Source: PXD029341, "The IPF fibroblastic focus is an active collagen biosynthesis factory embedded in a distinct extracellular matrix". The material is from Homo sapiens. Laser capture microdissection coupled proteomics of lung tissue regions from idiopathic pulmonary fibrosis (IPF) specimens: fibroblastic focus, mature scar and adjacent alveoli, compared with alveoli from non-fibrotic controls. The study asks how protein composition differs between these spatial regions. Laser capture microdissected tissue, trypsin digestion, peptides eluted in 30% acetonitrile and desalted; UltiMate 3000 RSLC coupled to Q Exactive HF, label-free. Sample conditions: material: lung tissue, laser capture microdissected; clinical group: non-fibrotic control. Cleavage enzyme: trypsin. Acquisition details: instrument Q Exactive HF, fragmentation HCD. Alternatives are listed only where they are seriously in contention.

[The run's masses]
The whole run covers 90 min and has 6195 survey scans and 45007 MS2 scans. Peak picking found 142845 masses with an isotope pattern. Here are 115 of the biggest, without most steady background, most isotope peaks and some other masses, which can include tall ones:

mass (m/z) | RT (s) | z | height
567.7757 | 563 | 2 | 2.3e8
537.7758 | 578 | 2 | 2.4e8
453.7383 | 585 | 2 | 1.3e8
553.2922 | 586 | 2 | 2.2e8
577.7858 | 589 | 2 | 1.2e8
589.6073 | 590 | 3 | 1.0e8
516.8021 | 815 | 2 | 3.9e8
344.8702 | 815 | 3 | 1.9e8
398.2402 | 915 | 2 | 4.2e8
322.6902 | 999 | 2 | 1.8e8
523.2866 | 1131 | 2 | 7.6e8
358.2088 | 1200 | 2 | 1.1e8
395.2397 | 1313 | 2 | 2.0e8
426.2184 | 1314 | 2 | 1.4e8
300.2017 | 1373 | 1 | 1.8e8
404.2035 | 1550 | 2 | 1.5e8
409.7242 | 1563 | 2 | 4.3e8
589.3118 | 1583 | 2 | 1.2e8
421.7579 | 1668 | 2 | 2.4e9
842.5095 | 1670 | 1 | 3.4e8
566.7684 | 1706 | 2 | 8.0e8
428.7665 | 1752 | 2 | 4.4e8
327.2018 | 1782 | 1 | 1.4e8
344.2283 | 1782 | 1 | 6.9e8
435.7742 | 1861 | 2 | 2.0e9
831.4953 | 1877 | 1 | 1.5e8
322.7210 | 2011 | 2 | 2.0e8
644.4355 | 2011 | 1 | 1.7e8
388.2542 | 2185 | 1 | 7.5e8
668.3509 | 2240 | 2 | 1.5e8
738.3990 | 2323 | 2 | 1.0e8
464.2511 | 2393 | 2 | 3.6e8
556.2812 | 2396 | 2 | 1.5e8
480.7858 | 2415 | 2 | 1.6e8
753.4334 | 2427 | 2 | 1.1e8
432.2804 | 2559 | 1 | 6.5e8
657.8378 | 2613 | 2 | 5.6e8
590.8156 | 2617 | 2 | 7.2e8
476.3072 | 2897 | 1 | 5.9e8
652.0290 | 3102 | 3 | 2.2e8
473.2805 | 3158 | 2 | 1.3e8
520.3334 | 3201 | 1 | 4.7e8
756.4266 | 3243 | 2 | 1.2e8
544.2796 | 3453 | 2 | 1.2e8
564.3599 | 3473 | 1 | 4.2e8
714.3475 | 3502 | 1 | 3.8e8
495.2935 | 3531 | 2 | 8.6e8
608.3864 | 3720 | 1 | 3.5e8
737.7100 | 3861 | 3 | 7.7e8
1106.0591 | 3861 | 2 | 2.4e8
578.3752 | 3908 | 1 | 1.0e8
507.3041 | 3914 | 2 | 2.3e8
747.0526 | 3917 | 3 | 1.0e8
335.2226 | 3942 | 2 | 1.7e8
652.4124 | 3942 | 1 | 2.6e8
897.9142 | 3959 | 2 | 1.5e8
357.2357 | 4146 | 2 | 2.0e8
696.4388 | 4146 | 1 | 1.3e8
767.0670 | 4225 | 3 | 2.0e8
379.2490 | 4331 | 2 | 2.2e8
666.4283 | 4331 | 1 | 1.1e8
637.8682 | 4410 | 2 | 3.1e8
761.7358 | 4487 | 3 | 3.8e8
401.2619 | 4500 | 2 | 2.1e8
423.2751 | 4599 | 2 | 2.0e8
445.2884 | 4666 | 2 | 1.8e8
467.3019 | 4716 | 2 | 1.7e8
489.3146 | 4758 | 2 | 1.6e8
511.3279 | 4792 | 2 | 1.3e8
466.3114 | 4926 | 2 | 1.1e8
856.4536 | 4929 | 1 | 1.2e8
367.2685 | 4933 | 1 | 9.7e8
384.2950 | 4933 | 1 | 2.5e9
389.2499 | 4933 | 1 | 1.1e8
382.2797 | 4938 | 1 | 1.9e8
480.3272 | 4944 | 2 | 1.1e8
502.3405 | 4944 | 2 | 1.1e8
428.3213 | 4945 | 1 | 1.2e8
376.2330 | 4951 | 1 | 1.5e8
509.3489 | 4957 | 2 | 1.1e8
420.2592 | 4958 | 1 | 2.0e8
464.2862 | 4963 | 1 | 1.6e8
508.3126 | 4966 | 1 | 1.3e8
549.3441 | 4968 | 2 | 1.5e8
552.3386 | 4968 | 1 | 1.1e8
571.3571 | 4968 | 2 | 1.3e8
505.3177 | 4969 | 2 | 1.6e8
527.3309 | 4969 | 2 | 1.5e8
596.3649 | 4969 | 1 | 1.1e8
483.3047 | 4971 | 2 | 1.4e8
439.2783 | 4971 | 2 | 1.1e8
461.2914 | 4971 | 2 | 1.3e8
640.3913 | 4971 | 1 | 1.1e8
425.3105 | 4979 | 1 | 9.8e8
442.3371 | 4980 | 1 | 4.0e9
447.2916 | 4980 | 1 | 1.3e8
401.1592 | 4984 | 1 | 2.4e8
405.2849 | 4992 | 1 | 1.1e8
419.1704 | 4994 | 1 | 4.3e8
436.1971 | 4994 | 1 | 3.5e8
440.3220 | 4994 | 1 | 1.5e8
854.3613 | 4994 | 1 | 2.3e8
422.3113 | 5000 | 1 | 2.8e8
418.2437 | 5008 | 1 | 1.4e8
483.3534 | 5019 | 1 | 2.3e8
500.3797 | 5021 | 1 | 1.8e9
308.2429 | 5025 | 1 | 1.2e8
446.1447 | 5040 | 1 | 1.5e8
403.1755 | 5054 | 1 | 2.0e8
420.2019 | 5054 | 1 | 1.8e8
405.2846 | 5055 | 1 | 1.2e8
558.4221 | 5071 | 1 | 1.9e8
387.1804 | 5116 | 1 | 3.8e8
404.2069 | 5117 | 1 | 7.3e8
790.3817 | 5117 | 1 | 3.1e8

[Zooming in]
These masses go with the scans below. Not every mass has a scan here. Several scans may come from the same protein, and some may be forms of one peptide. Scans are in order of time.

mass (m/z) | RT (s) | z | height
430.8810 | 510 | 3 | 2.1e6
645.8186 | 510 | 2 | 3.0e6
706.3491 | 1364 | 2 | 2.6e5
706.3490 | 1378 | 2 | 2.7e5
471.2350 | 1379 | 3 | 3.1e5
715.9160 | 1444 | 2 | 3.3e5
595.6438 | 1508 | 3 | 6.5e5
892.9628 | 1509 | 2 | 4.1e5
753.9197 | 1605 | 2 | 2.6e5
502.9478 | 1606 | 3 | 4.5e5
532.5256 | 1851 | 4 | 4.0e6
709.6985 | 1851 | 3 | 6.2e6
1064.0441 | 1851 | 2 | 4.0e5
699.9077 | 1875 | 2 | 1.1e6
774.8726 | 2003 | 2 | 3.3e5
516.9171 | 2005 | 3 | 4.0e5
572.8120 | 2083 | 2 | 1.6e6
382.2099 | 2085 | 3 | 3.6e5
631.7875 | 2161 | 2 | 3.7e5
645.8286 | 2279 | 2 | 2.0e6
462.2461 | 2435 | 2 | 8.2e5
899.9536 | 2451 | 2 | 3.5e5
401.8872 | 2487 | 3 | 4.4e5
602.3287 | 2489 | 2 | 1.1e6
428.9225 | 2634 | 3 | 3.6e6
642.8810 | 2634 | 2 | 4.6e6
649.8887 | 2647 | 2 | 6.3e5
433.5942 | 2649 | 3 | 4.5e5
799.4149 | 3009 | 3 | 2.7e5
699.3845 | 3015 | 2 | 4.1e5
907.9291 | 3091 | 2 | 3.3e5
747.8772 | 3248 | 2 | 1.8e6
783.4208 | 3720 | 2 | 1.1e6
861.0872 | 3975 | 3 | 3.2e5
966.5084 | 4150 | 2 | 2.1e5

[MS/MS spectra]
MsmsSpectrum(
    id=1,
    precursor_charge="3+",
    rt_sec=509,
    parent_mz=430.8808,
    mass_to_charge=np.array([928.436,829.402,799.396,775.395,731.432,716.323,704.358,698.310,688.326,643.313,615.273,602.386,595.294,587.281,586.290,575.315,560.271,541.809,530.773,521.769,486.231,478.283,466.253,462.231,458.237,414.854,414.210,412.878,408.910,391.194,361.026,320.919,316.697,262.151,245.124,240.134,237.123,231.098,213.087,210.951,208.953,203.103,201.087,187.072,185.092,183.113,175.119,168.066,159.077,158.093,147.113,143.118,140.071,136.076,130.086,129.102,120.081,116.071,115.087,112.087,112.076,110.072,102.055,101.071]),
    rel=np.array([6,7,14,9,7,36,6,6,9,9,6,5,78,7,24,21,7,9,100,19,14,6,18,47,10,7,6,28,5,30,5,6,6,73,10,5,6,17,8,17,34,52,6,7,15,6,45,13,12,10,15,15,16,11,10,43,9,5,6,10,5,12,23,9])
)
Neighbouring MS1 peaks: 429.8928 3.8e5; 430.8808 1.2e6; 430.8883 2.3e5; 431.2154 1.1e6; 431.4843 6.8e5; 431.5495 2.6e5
Peak assignments:
175.119 y1
262.151 y2
391.194 y3
462.231 y4
575.315 y5
704.358 y6
775.395 y7
466.253 y8++
530.773 y9++
595.294 y10++
231.098 b2
587.281 b5
716.323 b6
829.402 b7
158.093 y1-NH3
245.124 y2-NH3
521.769 y9-H2O++
586.290 y10-H2O++
213.087 b2-H2O
698.310 b6-H2O
203.103 a2
688.326 a6
201.087 int. AE
486.231 int. EERA
102.055 imm E
112.087 imm R-NH3
Top candidate: TEERAELAESR
Est. probability: 99%

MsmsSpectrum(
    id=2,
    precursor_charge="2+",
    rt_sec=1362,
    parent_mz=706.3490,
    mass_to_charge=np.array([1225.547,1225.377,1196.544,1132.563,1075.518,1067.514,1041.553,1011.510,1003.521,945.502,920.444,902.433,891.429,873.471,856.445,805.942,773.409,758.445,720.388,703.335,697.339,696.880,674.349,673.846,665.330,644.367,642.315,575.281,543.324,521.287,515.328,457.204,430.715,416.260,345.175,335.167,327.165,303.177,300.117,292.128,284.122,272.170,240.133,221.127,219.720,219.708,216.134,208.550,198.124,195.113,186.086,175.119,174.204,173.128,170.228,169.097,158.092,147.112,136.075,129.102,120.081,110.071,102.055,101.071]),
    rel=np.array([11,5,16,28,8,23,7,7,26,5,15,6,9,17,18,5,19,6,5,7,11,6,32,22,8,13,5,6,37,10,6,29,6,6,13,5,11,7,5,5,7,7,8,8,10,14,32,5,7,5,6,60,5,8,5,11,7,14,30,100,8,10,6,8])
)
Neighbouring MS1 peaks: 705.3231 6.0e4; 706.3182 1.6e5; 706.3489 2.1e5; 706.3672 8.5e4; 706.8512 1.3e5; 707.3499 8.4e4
Peak assignments:
175.119 y1
303.177 y2
416.260 y3
515.328 y4
644.367 y5
773.409 y6
920.444 y7
1067.514 y8
1196.544 y9
216.134 b2
345.175 b3
158.092 y1-NH3
856.445 y7-CH4SO
902.433 y7-H2O
1003.521 y8-CH4SO
1132.563 y9-CH4SO
198.124 b2-H2O
327.165 b3-H2O
575.281 b5-CH4SO
674.349 parent-CH4SO++
697.339 parent-H2O++
101.071 imm Q
102.055 imm E
120.081 imm F
Top candidate: SKEFM(+15.99)EEVIQR
Est. probability: 99%

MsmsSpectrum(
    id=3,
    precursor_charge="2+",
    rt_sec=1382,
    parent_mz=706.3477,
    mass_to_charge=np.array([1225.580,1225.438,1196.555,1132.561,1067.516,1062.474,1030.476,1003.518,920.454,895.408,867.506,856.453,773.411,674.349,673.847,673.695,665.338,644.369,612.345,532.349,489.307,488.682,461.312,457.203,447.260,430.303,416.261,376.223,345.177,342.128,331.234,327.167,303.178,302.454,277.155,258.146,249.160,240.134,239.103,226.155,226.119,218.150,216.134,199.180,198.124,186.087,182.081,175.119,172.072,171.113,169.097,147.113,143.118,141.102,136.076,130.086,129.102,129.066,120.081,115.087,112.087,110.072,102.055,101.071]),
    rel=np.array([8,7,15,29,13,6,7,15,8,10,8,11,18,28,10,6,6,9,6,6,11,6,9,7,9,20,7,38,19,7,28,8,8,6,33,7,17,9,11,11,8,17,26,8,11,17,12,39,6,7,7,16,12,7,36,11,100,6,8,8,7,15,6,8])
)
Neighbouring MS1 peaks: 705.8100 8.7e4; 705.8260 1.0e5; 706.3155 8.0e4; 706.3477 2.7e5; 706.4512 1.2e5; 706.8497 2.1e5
Same precursor as scan 2 and at about the same time. Recurring here: scan 2's y1, y2, y3, y5, y6, y7, y8 and y9.
Peak assignments:
175.119 y1
303.178 y2
416.261 y3
644.369 y5
773.411 y6
920.454 y7
1067.516 y8
1196.555 y9
216.134 b2
345.177 b3
856.453 y7-CH4SO
1003.518 y8-CH4SO
1132.561 y9-CH4SO
198.124 b2-H2O
327.167 b3-H2O
674.349 parent-CH4SO++
101.071 imm Q
102.055 imm E
112.087 imm R-NH3
120.081 imm F
Top candidate: SKEFM(+15.99)EEVIQR
Est. probability: 99%

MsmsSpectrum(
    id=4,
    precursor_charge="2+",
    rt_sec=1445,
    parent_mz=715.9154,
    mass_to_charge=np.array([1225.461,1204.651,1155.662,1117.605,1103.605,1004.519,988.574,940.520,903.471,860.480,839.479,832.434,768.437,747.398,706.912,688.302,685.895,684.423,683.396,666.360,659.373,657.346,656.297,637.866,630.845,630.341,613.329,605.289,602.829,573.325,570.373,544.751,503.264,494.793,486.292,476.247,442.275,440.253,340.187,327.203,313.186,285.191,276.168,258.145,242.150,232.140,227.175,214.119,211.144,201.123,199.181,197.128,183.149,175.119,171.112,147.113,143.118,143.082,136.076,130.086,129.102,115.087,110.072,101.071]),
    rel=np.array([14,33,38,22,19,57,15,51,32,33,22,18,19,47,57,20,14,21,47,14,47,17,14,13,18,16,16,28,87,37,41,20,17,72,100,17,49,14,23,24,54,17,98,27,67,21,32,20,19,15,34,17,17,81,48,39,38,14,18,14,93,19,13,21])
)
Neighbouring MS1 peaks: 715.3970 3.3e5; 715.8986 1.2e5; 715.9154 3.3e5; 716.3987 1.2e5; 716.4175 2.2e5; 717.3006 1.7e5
Peak assignments:
175.119 y1
276.168 y2
476.247 y4
605.289 y5
747.398 y6
860.480 y7
988.574 y8
494.793 y8++
1103.605 y9
1204.651 y10
602.829 y10++
659.373 y11++
227.175 b2
684.423 b6
1155.662 b10
199.181 a2
706.912 parent-H2O++
Top candidate: ILTDKLK(+14.02)EAETR
Est. probability: 90%

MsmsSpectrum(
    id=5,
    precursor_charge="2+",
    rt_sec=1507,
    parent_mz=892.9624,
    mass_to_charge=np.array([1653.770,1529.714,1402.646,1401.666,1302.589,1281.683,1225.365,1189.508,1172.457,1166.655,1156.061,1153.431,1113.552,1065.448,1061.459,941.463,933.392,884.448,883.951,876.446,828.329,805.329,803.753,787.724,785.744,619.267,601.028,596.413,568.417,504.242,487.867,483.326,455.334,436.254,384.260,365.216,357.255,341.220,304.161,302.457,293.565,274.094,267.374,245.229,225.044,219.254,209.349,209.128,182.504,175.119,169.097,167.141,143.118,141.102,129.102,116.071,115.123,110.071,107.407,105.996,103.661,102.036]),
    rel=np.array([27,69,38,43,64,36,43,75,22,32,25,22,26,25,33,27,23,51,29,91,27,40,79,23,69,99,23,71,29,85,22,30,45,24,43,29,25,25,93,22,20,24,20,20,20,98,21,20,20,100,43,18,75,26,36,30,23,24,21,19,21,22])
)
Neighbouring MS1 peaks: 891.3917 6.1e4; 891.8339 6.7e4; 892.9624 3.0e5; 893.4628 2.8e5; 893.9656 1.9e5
Peak assignments:
175.119 y1
304.161 y2
504.242 y4
619.267 y5
805.329 y7
933.392 y8
1061.459 y9
1189.508 y10
1302.589 y11
1401.666 y12
1529.714 y13
384.260 b3
483.326 b4
596.413 b5
1166.655 b10
1281.683 b11
115.123 a1
455.334 a4
568.417 a5
883.951 parent-H2O++
884.448 parent-NH3++
341.220 int. IQV
Top candidate: K(+14.02)IQVLQQQADDAEER
Est. probability: 90%

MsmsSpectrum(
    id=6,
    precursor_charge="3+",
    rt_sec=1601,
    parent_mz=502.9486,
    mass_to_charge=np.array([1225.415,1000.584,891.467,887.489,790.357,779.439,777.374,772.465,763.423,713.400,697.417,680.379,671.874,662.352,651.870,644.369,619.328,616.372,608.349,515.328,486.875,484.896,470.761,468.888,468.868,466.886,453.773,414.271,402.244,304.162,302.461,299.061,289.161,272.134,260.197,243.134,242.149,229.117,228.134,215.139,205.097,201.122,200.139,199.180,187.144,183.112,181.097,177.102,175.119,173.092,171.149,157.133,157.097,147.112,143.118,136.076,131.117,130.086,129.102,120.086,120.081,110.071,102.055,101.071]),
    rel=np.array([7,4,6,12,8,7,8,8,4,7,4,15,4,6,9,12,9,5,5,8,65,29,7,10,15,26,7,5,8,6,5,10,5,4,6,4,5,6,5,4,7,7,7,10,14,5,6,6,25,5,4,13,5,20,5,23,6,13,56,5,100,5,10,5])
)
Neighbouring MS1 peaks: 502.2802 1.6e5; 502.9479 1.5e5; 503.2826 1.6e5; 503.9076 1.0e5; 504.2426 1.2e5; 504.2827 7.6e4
Peak assignments:
175.119 y1
289.161 y2
402.244 y3
515.328 y4
644.369 y5
772.465 y6
887.489 y7
1000.584 y8
608.349 y10++
651.870 y11++
680.379 y12++
205.097 b2
272.134 y2-NH3
671.874 y12-NH3++
177.102 a2
102.055 imm E
120.081 imm F
Top candidate: FGSSKIDKELINR
Est. probability: 99%

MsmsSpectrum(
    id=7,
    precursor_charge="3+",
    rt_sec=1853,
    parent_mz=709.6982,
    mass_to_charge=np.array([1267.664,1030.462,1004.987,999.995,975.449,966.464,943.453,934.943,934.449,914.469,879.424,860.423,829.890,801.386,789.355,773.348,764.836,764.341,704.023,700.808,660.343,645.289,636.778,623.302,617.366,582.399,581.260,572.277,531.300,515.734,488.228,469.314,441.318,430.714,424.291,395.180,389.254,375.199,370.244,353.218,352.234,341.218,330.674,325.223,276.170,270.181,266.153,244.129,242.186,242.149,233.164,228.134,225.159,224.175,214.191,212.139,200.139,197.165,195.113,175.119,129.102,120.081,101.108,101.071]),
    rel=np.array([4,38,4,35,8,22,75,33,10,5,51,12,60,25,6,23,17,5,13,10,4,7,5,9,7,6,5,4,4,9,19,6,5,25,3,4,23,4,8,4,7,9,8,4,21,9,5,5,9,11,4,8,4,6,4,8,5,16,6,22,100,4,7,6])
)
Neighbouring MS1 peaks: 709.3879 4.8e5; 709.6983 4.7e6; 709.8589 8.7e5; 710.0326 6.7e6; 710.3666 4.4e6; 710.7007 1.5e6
Peak assignments:
175.119 y1
375.199 y3
531.300 y4
266.153 y4++
660.343 y5
330.674 y5++
860.423 y7
430.714 y7++
975.449 y8
488.228 y8++
581.260 y10++
645.289 y11++
773.348 y13++
829.890 y14++
879.424 y15++
943.453 y16++
999.995 y17++
242.186 b2
370.244 b3
469.314 b4
582.399 b5
1267.664 b11
636.778 y11-NH3++
700.808 y12-NH3++
764.341 y13-H2O++
764.836 y13-NH3++
934.449 y16-H2O++
934.943 y16-NH3++
224.175 b2-H2O
225.159 b2-NH3
352.234 b3-H2O
353.218 b3-NH3
101.108 a1
214.191 a2
441.318 a4
704.023 parent-NH3+++
200.139 int. QV-CO
228.134 int. QV
242.149 int. IQ
341.218 int. IQV
101.071 imm Q
Top candidate: KIQVLQQQADDAEERAER
Est. probability: 99%

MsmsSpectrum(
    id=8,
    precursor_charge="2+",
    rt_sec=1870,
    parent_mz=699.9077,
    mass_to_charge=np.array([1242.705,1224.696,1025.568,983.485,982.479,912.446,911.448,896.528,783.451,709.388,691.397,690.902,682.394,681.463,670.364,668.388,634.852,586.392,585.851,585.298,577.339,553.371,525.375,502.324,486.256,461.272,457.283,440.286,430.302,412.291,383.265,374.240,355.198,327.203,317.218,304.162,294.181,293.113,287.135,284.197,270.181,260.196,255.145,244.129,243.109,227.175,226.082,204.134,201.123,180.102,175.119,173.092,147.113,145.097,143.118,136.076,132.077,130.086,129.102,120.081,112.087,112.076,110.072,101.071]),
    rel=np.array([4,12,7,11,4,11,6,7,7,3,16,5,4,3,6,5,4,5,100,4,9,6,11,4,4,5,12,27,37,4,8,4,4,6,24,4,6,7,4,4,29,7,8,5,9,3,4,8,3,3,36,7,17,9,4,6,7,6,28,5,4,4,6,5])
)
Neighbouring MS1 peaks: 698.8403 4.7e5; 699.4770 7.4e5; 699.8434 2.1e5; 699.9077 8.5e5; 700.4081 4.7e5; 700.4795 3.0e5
Peak assignments:
175.119 y1
304.162 y2
457.283 y7++
585.851 y9++
486.256 b4
1224.696 b10
287.135 y2-NH3
670.364 y5-NH3
783.451 y6-NH3
896.528 y7-NH3
1025.568 y8-NH3
577.339 y9-NH3++
634.852 y10-NH3++
201.123 a2
690.902 parent-H2O++
691.397 parent-NH3++
112.087 imm R-NH3
Top candidate: IDKELINRIER
Est. probability: 90%
Probably mixed in: TANQASDTFSGIGK/2 at m/z 698.84, with y1 147.113, b2 173.092, y2 204.134, y3 317.218, y4 374.240, y5 461.272, y7 709.388, y9 911.448, y10 982.479

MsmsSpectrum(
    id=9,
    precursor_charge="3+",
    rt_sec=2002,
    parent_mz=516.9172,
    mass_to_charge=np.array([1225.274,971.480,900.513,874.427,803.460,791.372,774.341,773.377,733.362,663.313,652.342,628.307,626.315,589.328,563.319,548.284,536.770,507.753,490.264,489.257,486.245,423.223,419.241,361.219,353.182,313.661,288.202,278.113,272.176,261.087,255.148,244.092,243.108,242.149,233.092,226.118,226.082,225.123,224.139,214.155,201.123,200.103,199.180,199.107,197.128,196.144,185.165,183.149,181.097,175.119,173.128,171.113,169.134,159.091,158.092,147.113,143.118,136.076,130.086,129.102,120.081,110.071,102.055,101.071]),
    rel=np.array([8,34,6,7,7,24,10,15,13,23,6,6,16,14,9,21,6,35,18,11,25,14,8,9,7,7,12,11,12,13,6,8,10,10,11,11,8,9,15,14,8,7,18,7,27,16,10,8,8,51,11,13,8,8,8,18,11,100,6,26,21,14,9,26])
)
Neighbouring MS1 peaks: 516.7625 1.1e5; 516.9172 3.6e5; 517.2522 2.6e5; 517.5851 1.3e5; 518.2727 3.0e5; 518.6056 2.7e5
Peak assignments:
175.119 y1
489.257 y3
626.315 y4
313.661 y4++
773.377 y5
874.427 y6
971.480 y7
486.245 y7++
536.770 y8++
278.113 b2
158.092 y1-NH3
261.087 b2-NH3
101.071 imm Q
110.071 imm H
120.081 imm F
136.076 imm Y
159.091 imm W
Top candidate: YNQATPTFHQWR
Est. probability: 99%

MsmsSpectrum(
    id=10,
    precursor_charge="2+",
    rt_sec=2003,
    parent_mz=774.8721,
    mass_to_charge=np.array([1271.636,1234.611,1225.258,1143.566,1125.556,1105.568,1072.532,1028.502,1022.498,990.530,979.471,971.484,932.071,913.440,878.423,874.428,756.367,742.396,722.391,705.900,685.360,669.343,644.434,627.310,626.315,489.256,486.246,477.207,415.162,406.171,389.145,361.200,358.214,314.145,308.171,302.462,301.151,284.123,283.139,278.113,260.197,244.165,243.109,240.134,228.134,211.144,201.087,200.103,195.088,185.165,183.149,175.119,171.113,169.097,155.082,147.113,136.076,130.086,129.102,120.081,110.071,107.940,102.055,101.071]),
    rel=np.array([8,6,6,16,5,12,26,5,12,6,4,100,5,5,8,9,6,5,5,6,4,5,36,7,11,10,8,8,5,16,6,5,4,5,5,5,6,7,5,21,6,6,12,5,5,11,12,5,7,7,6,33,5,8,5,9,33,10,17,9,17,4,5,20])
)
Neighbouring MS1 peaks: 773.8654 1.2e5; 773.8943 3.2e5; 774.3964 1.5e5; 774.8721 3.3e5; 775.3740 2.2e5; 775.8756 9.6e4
Same neutral mass as scan 9, in a different charge state and at about the same time. The peaks in common include that scan's b2, y1, y3, y4, y6, y7 and y7++.
Peak assignments:
175.119 y1
361.200 y2
489.256 y3
626.315 y4
874.428 y6
971.484 y7
486.246 y7++
1072.532 y8
1143.566 y9
1271.636 y10
278.113 b2
406.171 b3
477.207 b4
1125.556 y9-H2O
627.310 y10-H2O++
389.145 b3-NH3
200.103 int. QA
243.109 int. NQ
283.139 int. QAT-H2O
301.151 int. QAT
314.145 int. NQA
101.071 imm Q
110.071 imm H
120.081 imm F
136.076 imm Y
Top candidate: YNQATPTFHQWR
Est. probability: 99%

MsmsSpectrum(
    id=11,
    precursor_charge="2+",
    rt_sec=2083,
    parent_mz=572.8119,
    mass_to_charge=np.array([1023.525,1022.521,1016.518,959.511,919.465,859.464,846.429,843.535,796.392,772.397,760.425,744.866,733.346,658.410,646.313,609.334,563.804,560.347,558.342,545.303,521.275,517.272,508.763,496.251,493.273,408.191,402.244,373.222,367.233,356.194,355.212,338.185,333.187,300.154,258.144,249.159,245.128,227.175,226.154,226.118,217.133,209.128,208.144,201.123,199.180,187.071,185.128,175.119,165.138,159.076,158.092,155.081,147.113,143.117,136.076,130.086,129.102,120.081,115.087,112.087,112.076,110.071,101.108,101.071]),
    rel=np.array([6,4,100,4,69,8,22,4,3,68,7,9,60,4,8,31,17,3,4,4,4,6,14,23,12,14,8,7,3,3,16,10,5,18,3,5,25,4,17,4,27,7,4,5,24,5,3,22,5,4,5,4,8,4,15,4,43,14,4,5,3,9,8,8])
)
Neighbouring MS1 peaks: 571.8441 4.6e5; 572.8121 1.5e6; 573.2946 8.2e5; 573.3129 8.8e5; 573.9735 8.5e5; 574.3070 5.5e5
Peak assignments:
175.119 y1
333.187 y3
496.251 y4
609.334 y5
772.397 y6
919.465 y7
1016.518 y8
508.763 y8++
226.154 b2
373.222 b3
158.092 y1-NH3
208.144 b2-H2O
209.128 b2-NH3
355.212 b3-H2O
356.194 b3-NH3
101.108 a1
563.804 parent-H2O++
159.076 int. TG
217.133 int. PF-CO
245.128 int. PF
408.191 int. PFY
521.275 int. PFYL
112.087 imm R-NH3
120.081 imm F
136.076 imm Y
Top candidate: KPFYLYTGR
Est. probability: 99%

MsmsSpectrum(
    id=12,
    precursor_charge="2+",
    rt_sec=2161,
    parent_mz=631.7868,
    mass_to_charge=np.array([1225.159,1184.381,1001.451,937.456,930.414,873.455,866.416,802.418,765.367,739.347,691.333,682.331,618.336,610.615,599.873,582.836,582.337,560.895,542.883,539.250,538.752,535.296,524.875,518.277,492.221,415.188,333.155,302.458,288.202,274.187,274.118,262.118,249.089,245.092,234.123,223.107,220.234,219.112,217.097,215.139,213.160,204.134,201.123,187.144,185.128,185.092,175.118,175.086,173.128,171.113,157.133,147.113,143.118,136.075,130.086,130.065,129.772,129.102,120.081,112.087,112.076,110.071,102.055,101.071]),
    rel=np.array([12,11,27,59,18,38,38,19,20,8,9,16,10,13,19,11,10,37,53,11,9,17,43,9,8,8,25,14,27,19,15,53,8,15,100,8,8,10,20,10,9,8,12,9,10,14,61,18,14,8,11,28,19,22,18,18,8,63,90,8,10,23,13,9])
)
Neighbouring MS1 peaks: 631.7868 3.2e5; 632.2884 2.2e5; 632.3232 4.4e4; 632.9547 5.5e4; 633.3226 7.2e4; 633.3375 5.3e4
Peak assignments:
175.118 y1
274.187 y2
535.296 y4
682.331 y5
415.188 y6++
930.414 y7
1001.451 y8
262.118 b2
333.155 b3
618.336 y5-CH4SO
765.367 y6-CH4SO
866.416 y7-CH4SO
937.456 y8-CH4SO
492.221 y8-H2O++
245.092 b2-NH3
234.123 a2
112.087 imm R-NH3
120.081 imm F
Top candidate: NFATM(+15.99)M(+15.99)NFVR
Est. probability: 99%

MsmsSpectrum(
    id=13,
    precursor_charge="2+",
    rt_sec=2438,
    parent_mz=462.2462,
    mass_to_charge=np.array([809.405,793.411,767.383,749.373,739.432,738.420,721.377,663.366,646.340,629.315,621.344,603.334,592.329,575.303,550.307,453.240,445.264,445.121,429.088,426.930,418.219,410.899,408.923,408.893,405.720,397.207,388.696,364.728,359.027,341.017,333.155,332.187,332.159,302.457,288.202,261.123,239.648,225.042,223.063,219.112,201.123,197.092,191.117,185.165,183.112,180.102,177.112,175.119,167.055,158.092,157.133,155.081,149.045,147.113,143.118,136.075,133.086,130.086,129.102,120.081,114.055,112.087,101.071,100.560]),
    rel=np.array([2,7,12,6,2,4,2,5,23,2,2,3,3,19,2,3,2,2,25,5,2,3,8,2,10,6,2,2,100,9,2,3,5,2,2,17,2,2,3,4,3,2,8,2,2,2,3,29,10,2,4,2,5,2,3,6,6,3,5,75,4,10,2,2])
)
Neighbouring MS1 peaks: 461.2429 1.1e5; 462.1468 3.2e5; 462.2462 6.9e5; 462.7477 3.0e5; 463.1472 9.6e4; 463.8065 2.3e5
Peak assignments:
175.119 y1
592.329 y4
663.366 y5
332.187 y5++
405.720 y6++
114.055 b1
261.123 b2
332.159 b3
749.373 b6
158.092 y1-NH3
575.303 y4-NH3
646.340 y5-NH3
793.411 y6-NH3
397.207 y6-NH3++
721.377 a6
453.240 parent-H2O++
191.117 int. FA-CO
219.112 int. FA
333.155 int. FAN
418.219 int. NFR
112.087 imm R-NH3
120.081 imm F
Top candidate: (+42.01)-AFANFRR
Est. probability: 95%

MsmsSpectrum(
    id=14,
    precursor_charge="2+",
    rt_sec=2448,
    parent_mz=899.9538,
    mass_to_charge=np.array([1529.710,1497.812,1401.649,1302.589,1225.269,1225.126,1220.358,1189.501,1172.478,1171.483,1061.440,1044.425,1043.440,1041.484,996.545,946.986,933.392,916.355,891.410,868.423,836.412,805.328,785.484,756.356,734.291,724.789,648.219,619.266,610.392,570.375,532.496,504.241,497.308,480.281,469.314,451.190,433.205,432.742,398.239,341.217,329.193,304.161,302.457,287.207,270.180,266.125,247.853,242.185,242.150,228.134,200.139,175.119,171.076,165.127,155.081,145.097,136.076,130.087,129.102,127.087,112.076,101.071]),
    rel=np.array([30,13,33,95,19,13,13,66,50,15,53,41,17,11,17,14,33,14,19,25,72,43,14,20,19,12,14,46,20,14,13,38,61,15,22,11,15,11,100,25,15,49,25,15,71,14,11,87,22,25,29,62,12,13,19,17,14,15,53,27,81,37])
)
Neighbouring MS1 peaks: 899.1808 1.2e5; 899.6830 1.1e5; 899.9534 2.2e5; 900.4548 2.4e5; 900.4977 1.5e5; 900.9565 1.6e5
Relative to scan 5, this peptide measures about 13.98 Da heavier. Recurring here: scan 5's y5, y7, y8, y9, y10, y11, y12 and y13. Shifted by that mass: that scan's b3 to 398.239, b4 to 497.308, b5 to 610.392.
Peak assignments:
175.119 y1
304.161 y2
433.205 y3
504.241 y4
619.266 y5
734.291 y6
805.328 y7
933.392 y8
1061.440 y9
1189.501 y10
1302.589 y11
1401.649 y12
1529.710 y13
270.180 b2
398.239 b3
497.308 b4
610.392 b5
916.355 y8-NH3
1043.440 y9-H2O
1044.425 y9-NH3
1171.483 y10-H2O
1172.478 y10-NH3
756.356 y13-H2O++
480.281 b4-NH3
129.102 a1
242.185 a2
469.314 a4
200.139 int. QV-CO
228.134 int. QV
242.150 int. IQ
341.217 int. IQV
101.071 imm Q
Top candidate: K(+27.99)IQVLQQQADDAEER
Est. probability: 60%
Next best: (+27.99)-KIQVLQQQADDAEER 25%
The fragments leave the site open.

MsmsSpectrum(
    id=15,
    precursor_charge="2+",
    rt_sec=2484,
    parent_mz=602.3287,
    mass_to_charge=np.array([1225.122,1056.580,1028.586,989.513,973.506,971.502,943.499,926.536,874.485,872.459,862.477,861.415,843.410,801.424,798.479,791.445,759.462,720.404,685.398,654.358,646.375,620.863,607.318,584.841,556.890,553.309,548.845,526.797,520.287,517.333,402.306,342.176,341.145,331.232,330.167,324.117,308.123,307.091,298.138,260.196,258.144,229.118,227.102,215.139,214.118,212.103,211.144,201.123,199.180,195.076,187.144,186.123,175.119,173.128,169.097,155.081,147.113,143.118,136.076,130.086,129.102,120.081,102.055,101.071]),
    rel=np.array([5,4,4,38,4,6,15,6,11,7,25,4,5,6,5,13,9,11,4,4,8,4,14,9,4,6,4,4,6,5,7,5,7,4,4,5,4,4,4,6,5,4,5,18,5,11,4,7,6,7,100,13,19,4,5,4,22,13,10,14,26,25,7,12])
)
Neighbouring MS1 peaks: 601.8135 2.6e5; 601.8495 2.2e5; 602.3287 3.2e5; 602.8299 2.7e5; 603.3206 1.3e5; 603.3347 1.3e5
Peak assignments:
147.113 y1
260.196 y2
402.306 y3
517.333 y4
646.375 y5
759.462 y6
874.485 y7
989.513 y8
215.139 b2
330.167 b3
129.102 y1-H2O
130.086 y1-NH3
971.502 y8-H2O
187.144 a2
102.055 imm E
Top candidate: TIDDLEDK(+14.02)LK
Est. probability: 90%

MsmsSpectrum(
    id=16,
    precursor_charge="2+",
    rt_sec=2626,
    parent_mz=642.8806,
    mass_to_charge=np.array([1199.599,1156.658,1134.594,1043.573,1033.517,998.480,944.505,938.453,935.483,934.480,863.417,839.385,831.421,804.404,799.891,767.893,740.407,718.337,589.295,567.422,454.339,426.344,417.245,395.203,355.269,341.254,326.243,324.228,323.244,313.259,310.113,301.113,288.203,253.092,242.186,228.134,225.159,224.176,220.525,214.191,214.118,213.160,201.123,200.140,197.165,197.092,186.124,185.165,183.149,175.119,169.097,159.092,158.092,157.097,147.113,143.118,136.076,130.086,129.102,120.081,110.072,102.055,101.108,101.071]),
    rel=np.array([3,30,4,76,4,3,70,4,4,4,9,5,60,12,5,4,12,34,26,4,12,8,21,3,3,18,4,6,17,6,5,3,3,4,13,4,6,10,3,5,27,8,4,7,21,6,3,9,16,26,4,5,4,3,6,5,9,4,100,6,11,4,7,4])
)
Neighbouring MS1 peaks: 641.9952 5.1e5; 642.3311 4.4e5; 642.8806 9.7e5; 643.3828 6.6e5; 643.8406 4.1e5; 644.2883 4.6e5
Peak assignments:
175.119 y1
417.245 y3
589.295 y5
718.337 y6
831.421 y7
944.505 y8
1043.573 y9
1156.658 y10
242.186 b2
341.254 b3
454.339 b4
567.422 b5
158.092 y1-NH3
224.176 b2-H2O
225.159 b2-NH3
323.244 b3-H2O
324.228 b3-NH3
101.108 a1
214.191 a2
313.259 a3
426.344 a4
185.165 int. LV-CO
213.160 int. LV
326.243 int. LVI
102.055 imm E
Top candidate: KLVIIEGDLER
Est. probability: 99%

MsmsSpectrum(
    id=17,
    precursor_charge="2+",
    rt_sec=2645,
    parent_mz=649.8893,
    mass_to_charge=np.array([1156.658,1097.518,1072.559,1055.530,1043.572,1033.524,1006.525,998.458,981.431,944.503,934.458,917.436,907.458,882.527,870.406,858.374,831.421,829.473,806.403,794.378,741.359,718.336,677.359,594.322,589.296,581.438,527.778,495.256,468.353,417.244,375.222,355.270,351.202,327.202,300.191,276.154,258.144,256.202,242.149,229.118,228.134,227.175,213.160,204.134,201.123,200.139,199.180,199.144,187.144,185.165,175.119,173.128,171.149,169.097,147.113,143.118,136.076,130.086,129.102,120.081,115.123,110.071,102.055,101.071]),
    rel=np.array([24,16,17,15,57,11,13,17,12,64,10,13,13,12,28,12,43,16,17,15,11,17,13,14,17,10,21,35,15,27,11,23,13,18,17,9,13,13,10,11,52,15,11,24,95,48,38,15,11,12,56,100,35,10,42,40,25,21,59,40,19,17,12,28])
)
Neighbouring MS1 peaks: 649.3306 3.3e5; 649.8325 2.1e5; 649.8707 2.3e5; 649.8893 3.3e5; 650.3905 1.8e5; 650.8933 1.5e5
Against scan 16, the neutral mass is about 14.02 Da heavier. Recurring here: that scan's y1, y3, y5, y6, y7, y8, y9 and y10. Shifted by that mass: that scan's b2 to 256.202, b3 to 355.270, b4 to 468.353, b5 to 581.438.
Peak assignments:
175.119 y1
417.244 y3
589.296 y5
718.336 y6
831.421 y7
944.503 y8
1043.572 y9
1156.658 y10
256.202 b2
355.270 b3
468.353 b4
581.438 b5
882.527 b8
115.123 a1
102.055 imm E
Top candidate: K(+14.02)LVIIEGDLER
Est. probability: 90%

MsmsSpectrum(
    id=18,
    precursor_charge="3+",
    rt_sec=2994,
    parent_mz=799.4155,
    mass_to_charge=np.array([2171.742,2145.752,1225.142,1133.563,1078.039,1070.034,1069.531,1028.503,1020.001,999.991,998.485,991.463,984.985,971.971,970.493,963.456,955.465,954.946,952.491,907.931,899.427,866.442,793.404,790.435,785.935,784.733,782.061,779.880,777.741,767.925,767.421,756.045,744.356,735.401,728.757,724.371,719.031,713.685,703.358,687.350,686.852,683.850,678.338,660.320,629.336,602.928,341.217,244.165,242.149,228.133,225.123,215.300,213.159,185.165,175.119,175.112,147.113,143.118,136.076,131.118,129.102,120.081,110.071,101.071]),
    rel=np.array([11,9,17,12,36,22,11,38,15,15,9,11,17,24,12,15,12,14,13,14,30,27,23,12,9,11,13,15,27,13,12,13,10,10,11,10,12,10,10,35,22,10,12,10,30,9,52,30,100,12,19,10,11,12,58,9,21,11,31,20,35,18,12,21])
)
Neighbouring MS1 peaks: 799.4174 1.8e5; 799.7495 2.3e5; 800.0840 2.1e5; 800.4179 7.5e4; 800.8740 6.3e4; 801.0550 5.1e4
Peak assignments:
175.119 y1
629.336 y10++
686.852 y11++
744.356 y12++
779.880 y13++
907.931 y15++
971.971 y16++
1028.503 y17++
1078.039 y18++
719.031 y18+++
242.149 b2
341.217 b3
678.338 y11-NH3++
899.427 y15-NH3++
963.456 y16-NH3++
1020.001 y17-NH3++
1069.531 y18-NH3++
1133.563 y19-NH3++
225.123 b2-NH3
793.404 parent-H2O+++
185.165 int. VL-CO
213.159 int. VL
228.133 int. QV
101.071 imm Q
687.350 y11++ isotope
1070.034 y18-NH3++ isotope
Top candidate: IQVLQQQADDAEERAERLQR
Est. probability: 90%

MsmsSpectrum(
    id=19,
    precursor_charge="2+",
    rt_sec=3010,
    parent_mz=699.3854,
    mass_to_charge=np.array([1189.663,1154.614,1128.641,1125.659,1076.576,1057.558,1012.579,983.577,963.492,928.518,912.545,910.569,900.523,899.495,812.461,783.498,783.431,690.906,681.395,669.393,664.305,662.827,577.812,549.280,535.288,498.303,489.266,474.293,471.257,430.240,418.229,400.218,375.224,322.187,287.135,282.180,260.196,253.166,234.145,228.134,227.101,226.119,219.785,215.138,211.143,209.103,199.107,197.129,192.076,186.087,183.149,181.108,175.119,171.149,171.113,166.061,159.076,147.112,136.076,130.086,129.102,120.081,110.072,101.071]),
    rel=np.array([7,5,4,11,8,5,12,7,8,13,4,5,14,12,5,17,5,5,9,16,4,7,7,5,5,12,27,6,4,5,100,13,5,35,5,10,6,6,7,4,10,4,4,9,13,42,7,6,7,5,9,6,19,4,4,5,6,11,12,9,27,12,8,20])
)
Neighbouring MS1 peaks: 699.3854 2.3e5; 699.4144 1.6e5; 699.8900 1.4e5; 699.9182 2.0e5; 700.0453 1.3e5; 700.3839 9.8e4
Peak assignments:
175.119 y1
549.280 y4
664.305 y5
963.492 y8
1076.576 y9
1189.663 y10
209.103 b2
322.187 b3
812.461 y7-CH4SO
899.495 y8-CH4SO
1012.579 y9-CH4SO
1125.659 y10-CH4SO
181.108 a2
101.071 imm Q
110.072 imm H
Top candidate: AHLLSLVDVM(+15.99)QR
Est. probability: 90%

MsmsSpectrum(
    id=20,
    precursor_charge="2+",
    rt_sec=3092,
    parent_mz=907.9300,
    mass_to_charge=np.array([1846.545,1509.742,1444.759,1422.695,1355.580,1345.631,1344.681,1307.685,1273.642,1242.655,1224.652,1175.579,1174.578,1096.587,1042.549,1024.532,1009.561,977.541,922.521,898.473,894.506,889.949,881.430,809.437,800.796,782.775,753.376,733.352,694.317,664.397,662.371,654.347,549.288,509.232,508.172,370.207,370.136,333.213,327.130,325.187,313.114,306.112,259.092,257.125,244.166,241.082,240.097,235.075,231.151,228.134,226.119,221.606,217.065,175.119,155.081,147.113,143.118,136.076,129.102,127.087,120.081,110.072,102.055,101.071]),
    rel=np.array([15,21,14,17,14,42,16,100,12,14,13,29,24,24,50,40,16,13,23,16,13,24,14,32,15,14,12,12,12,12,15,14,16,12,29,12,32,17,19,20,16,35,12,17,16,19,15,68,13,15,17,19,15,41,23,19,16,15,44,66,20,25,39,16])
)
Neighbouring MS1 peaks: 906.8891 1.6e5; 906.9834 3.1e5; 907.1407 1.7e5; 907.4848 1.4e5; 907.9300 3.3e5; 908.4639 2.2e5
Peak assignments: none made
Top candidate: none found

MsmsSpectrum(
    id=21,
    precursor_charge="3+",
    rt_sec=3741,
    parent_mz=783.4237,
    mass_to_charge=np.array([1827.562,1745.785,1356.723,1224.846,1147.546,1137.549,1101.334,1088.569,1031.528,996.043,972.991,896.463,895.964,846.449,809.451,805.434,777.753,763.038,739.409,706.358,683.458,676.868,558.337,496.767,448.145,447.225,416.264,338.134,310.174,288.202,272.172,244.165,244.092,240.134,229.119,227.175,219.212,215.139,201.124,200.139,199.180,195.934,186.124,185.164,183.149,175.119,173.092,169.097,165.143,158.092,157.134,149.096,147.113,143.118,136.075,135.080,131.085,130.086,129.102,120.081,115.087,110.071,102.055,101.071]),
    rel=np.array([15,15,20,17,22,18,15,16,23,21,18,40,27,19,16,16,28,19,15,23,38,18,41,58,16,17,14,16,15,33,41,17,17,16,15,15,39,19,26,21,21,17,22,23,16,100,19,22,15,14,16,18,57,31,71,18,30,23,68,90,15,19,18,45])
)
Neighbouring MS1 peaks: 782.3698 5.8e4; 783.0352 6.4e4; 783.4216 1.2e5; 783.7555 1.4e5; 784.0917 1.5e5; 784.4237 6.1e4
Peak assignments:
175.119 y1
288.202 y2
416.264 y3
558.337 y5
496.767 y8++
846.449 y15++
996.043 y18++
1356.723 b13
895.964 b16++
158.092 y1-NH3
1147.546 y10-NH3
777.753 parent-NH3+++
101.071 imm Q
120.081 imm F
136.075 imm Y
896.463 b16++ isotope
Top candidate: SNRVTVFPIGIGDRYDAAQLR
Est. probability: 90%

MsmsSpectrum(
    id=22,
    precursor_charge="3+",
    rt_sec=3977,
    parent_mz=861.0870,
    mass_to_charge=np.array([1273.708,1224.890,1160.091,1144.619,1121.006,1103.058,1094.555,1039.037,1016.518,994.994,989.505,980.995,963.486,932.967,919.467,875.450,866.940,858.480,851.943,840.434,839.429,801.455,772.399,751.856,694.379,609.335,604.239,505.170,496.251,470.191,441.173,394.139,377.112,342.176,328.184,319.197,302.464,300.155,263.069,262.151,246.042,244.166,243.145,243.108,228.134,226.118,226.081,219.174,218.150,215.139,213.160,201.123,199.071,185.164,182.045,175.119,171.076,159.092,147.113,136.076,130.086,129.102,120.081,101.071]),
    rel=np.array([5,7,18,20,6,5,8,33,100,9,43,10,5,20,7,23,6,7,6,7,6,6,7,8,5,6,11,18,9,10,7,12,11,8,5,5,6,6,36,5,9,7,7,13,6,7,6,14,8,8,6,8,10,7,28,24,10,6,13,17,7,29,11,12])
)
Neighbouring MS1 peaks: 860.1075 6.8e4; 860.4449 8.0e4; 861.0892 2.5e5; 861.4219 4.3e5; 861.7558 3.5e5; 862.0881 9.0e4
Compared with scan 11, the neutral mass is about 1436.63 Da heavier. The peaks in common include scan 11's y1, y4, y5, y6, y7 and y8.
Peak assignments:
175.119 y1
496.251 y4
609.335 y5
772.399 y6
919.467 y7
1016.518 y8
1144.619 y9
875.450 y14++
932.967 y15++
989.505 y16++
1039.037 y17++
1160.091 y19++
263.069 b2
377.112 b3
505.170 b4
604.239 b5
866.940 y14-NH3++
980.995 y16-NH3++
1094.555 y18-NH3++
199.071 b2-CH4SO
441.173 b4-CH4SO
185.164 int. VL-CO
213.160 int. VL
228.134 int. QV
243.108 int. NQ
243.145 int. NK
300.155 int. LDA
328.184 int. VLD
342.176 int. NQV
101.071 imm Q
120.081 imm F
136.076 imm Y
Top candidate: DM(+15.99)NQVLDAYENKKPFYLYTGR
Est. probability: 99%

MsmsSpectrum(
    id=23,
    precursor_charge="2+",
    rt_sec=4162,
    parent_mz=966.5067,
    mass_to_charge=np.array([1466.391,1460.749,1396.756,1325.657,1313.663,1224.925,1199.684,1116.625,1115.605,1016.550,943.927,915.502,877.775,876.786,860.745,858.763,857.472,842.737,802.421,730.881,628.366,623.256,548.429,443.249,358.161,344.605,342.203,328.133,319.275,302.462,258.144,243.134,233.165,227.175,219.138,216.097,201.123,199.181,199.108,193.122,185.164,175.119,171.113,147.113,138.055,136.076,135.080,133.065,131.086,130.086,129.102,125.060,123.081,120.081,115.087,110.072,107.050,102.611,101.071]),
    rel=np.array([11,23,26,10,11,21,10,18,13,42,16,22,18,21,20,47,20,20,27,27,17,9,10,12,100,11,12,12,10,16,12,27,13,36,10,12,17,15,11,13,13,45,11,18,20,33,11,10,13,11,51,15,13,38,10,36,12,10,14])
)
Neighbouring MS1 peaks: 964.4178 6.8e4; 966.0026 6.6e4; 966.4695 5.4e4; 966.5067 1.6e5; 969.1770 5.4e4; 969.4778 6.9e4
Peak assignments:
147.113 y1
802.421 y7
915.502 y8
1016.550 y9
1460.749 y13
730.881 y13++
243.134 b2
358.161 b3
129.102 y1-H2O
130.086 y1-NH3
1396.756 y13-CH4SO
110.072 imm H
120.081 imm F
Top candidate: IEDLPTM(+15.99)VTLGNSFLHK picked at isotope +1
Est. probability: 80%
Next best: IEDLP(+15.99)TMVTLGNSFLHK picked at isotope +1 20%
The fragments leave the site open.

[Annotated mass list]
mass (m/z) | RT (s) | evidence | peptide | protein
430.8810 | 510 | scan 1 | TEERAELAESR | TPM3 (or a close relative)
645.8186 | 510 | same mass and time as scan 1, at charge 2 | TEERAELAESR | TPM3 (or a close relative)
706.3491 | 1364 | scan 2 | SKEFM(+15.99)EEVIQR | VWF
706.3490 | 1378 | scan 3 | SKEFM(+15.99)EEVIQR | VWF
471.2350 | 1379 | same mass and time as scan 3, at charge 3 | SKEFM(+15.99)EEVIQR | VWF
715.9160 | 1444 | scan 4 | ILTDKLK(+14.02)EAETR | TPM3 (or a close relative)
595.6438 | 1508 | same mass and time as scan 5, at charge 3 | K(+14.02)IQVLQQQADDAEER | TPM3 (or a close relative)
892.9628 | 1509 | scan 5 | K(+14.02)IQVLQQQADDAEER | TPM3 (or a close relative)
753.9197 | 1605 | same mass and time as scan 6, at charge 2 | FGSSKIDKELINR | WARS1
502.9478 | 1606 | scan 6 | FGSSKIDKELINR | WARS1
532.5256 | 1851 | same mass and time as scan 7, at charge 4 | KIQVLQQQADDAEERAER | TPM3 (or a close relative)
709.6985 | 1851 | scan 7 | KIQVLQQQADDAEERAER | TPM3 (or a close relative)
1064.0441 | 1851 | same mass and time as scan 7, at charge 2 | KIQVLQQQADDAEERAER | TPM3 (or a close relative)
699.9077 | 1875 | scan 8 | IDKELINRIER | WARS1
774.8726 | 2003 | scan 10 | YNQATPTFHQWR | EVL
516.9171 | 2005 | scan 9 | YNQATPTFHQWR | EVL
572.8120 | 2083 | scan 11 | KPFYLYTGR | WARS1
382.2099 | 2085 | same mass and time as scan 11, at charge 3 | KPFYLYTGR | WARS1
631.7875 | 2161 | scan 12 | NFATM(+15.99)M(+15.99)NFVR | ITGAX
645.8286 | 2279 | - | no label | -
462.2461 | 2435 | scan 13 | (+42.01)-AFANFRR | STK10
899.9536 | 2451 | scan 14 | K(+27.99)IQVLQQQADDAEER (site uncertain) | TPM3 (or a close relative)
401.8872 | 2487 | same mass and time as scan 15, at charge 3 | TIDDLEDK(+14.02)LK | TPM3
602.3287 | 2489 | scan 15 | TIDDLEDK(+14.02)LK | TPM3
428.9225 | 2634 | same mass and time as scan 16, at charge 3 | KLVIIEGDLER | TPM3 (or a close relative)
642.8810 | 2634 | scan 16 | KLVIIEGDLER | TPM3 (or a close relative)
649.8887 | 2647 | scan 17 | K(+14.02)LVIIEGDLER | TPM3 (or a close relative)
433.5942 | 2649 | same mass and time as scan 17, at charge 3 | K(+14.02)LVIIEGDLER | TPM3 (or a close relative)
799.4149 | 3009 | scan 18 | IQVLQQQADDAEERAERLQR | TPM3 (or a close relative)
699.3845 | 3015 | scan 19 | AHLLSLVDVM(+15.99)QR | VWF
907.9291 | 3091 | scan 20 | no label | -
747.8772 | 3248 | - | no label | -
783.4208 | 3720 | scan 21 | SNRVTVFPIGIGDRYDAAQLR | VWF
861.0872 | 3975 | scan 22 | DM(+15.99)NQVLDAYENKKPFYLYTGR | WARS1
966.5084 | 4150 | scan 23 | IEDLPTM(+15.99)VTLGNSFLHK picked at isotope +1 (site uncertain) | VWF

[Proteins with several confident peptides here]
- Scans 1, 4, 5, 7, 14, 15, 16, 17 and 18: 7 peptides of Isoform 2 of Tropomyosin alpha-3 chain (TPM3, P06753-2). These scans cover residues 13-33, 132-153, 191-202 and 216-225 of its 248 residues. 6 of the peptides could also come from a close relative.
- Scans 2, 3, 19, 21 and 23: 4 peptides of von Willebrand factor (VWF, P04275). These scans cover residues 1517-1527, 1752-1763, 1817-1837 and 1854-1870 of its 2813 residues.
- Scans 6, 8, 11 and 22: 4 peptides of Tryptophan--tRNA ligase, cytoplasmic (WARS1, P23381). These scans cover residues 107-122 and 142-162 of its 471 residues.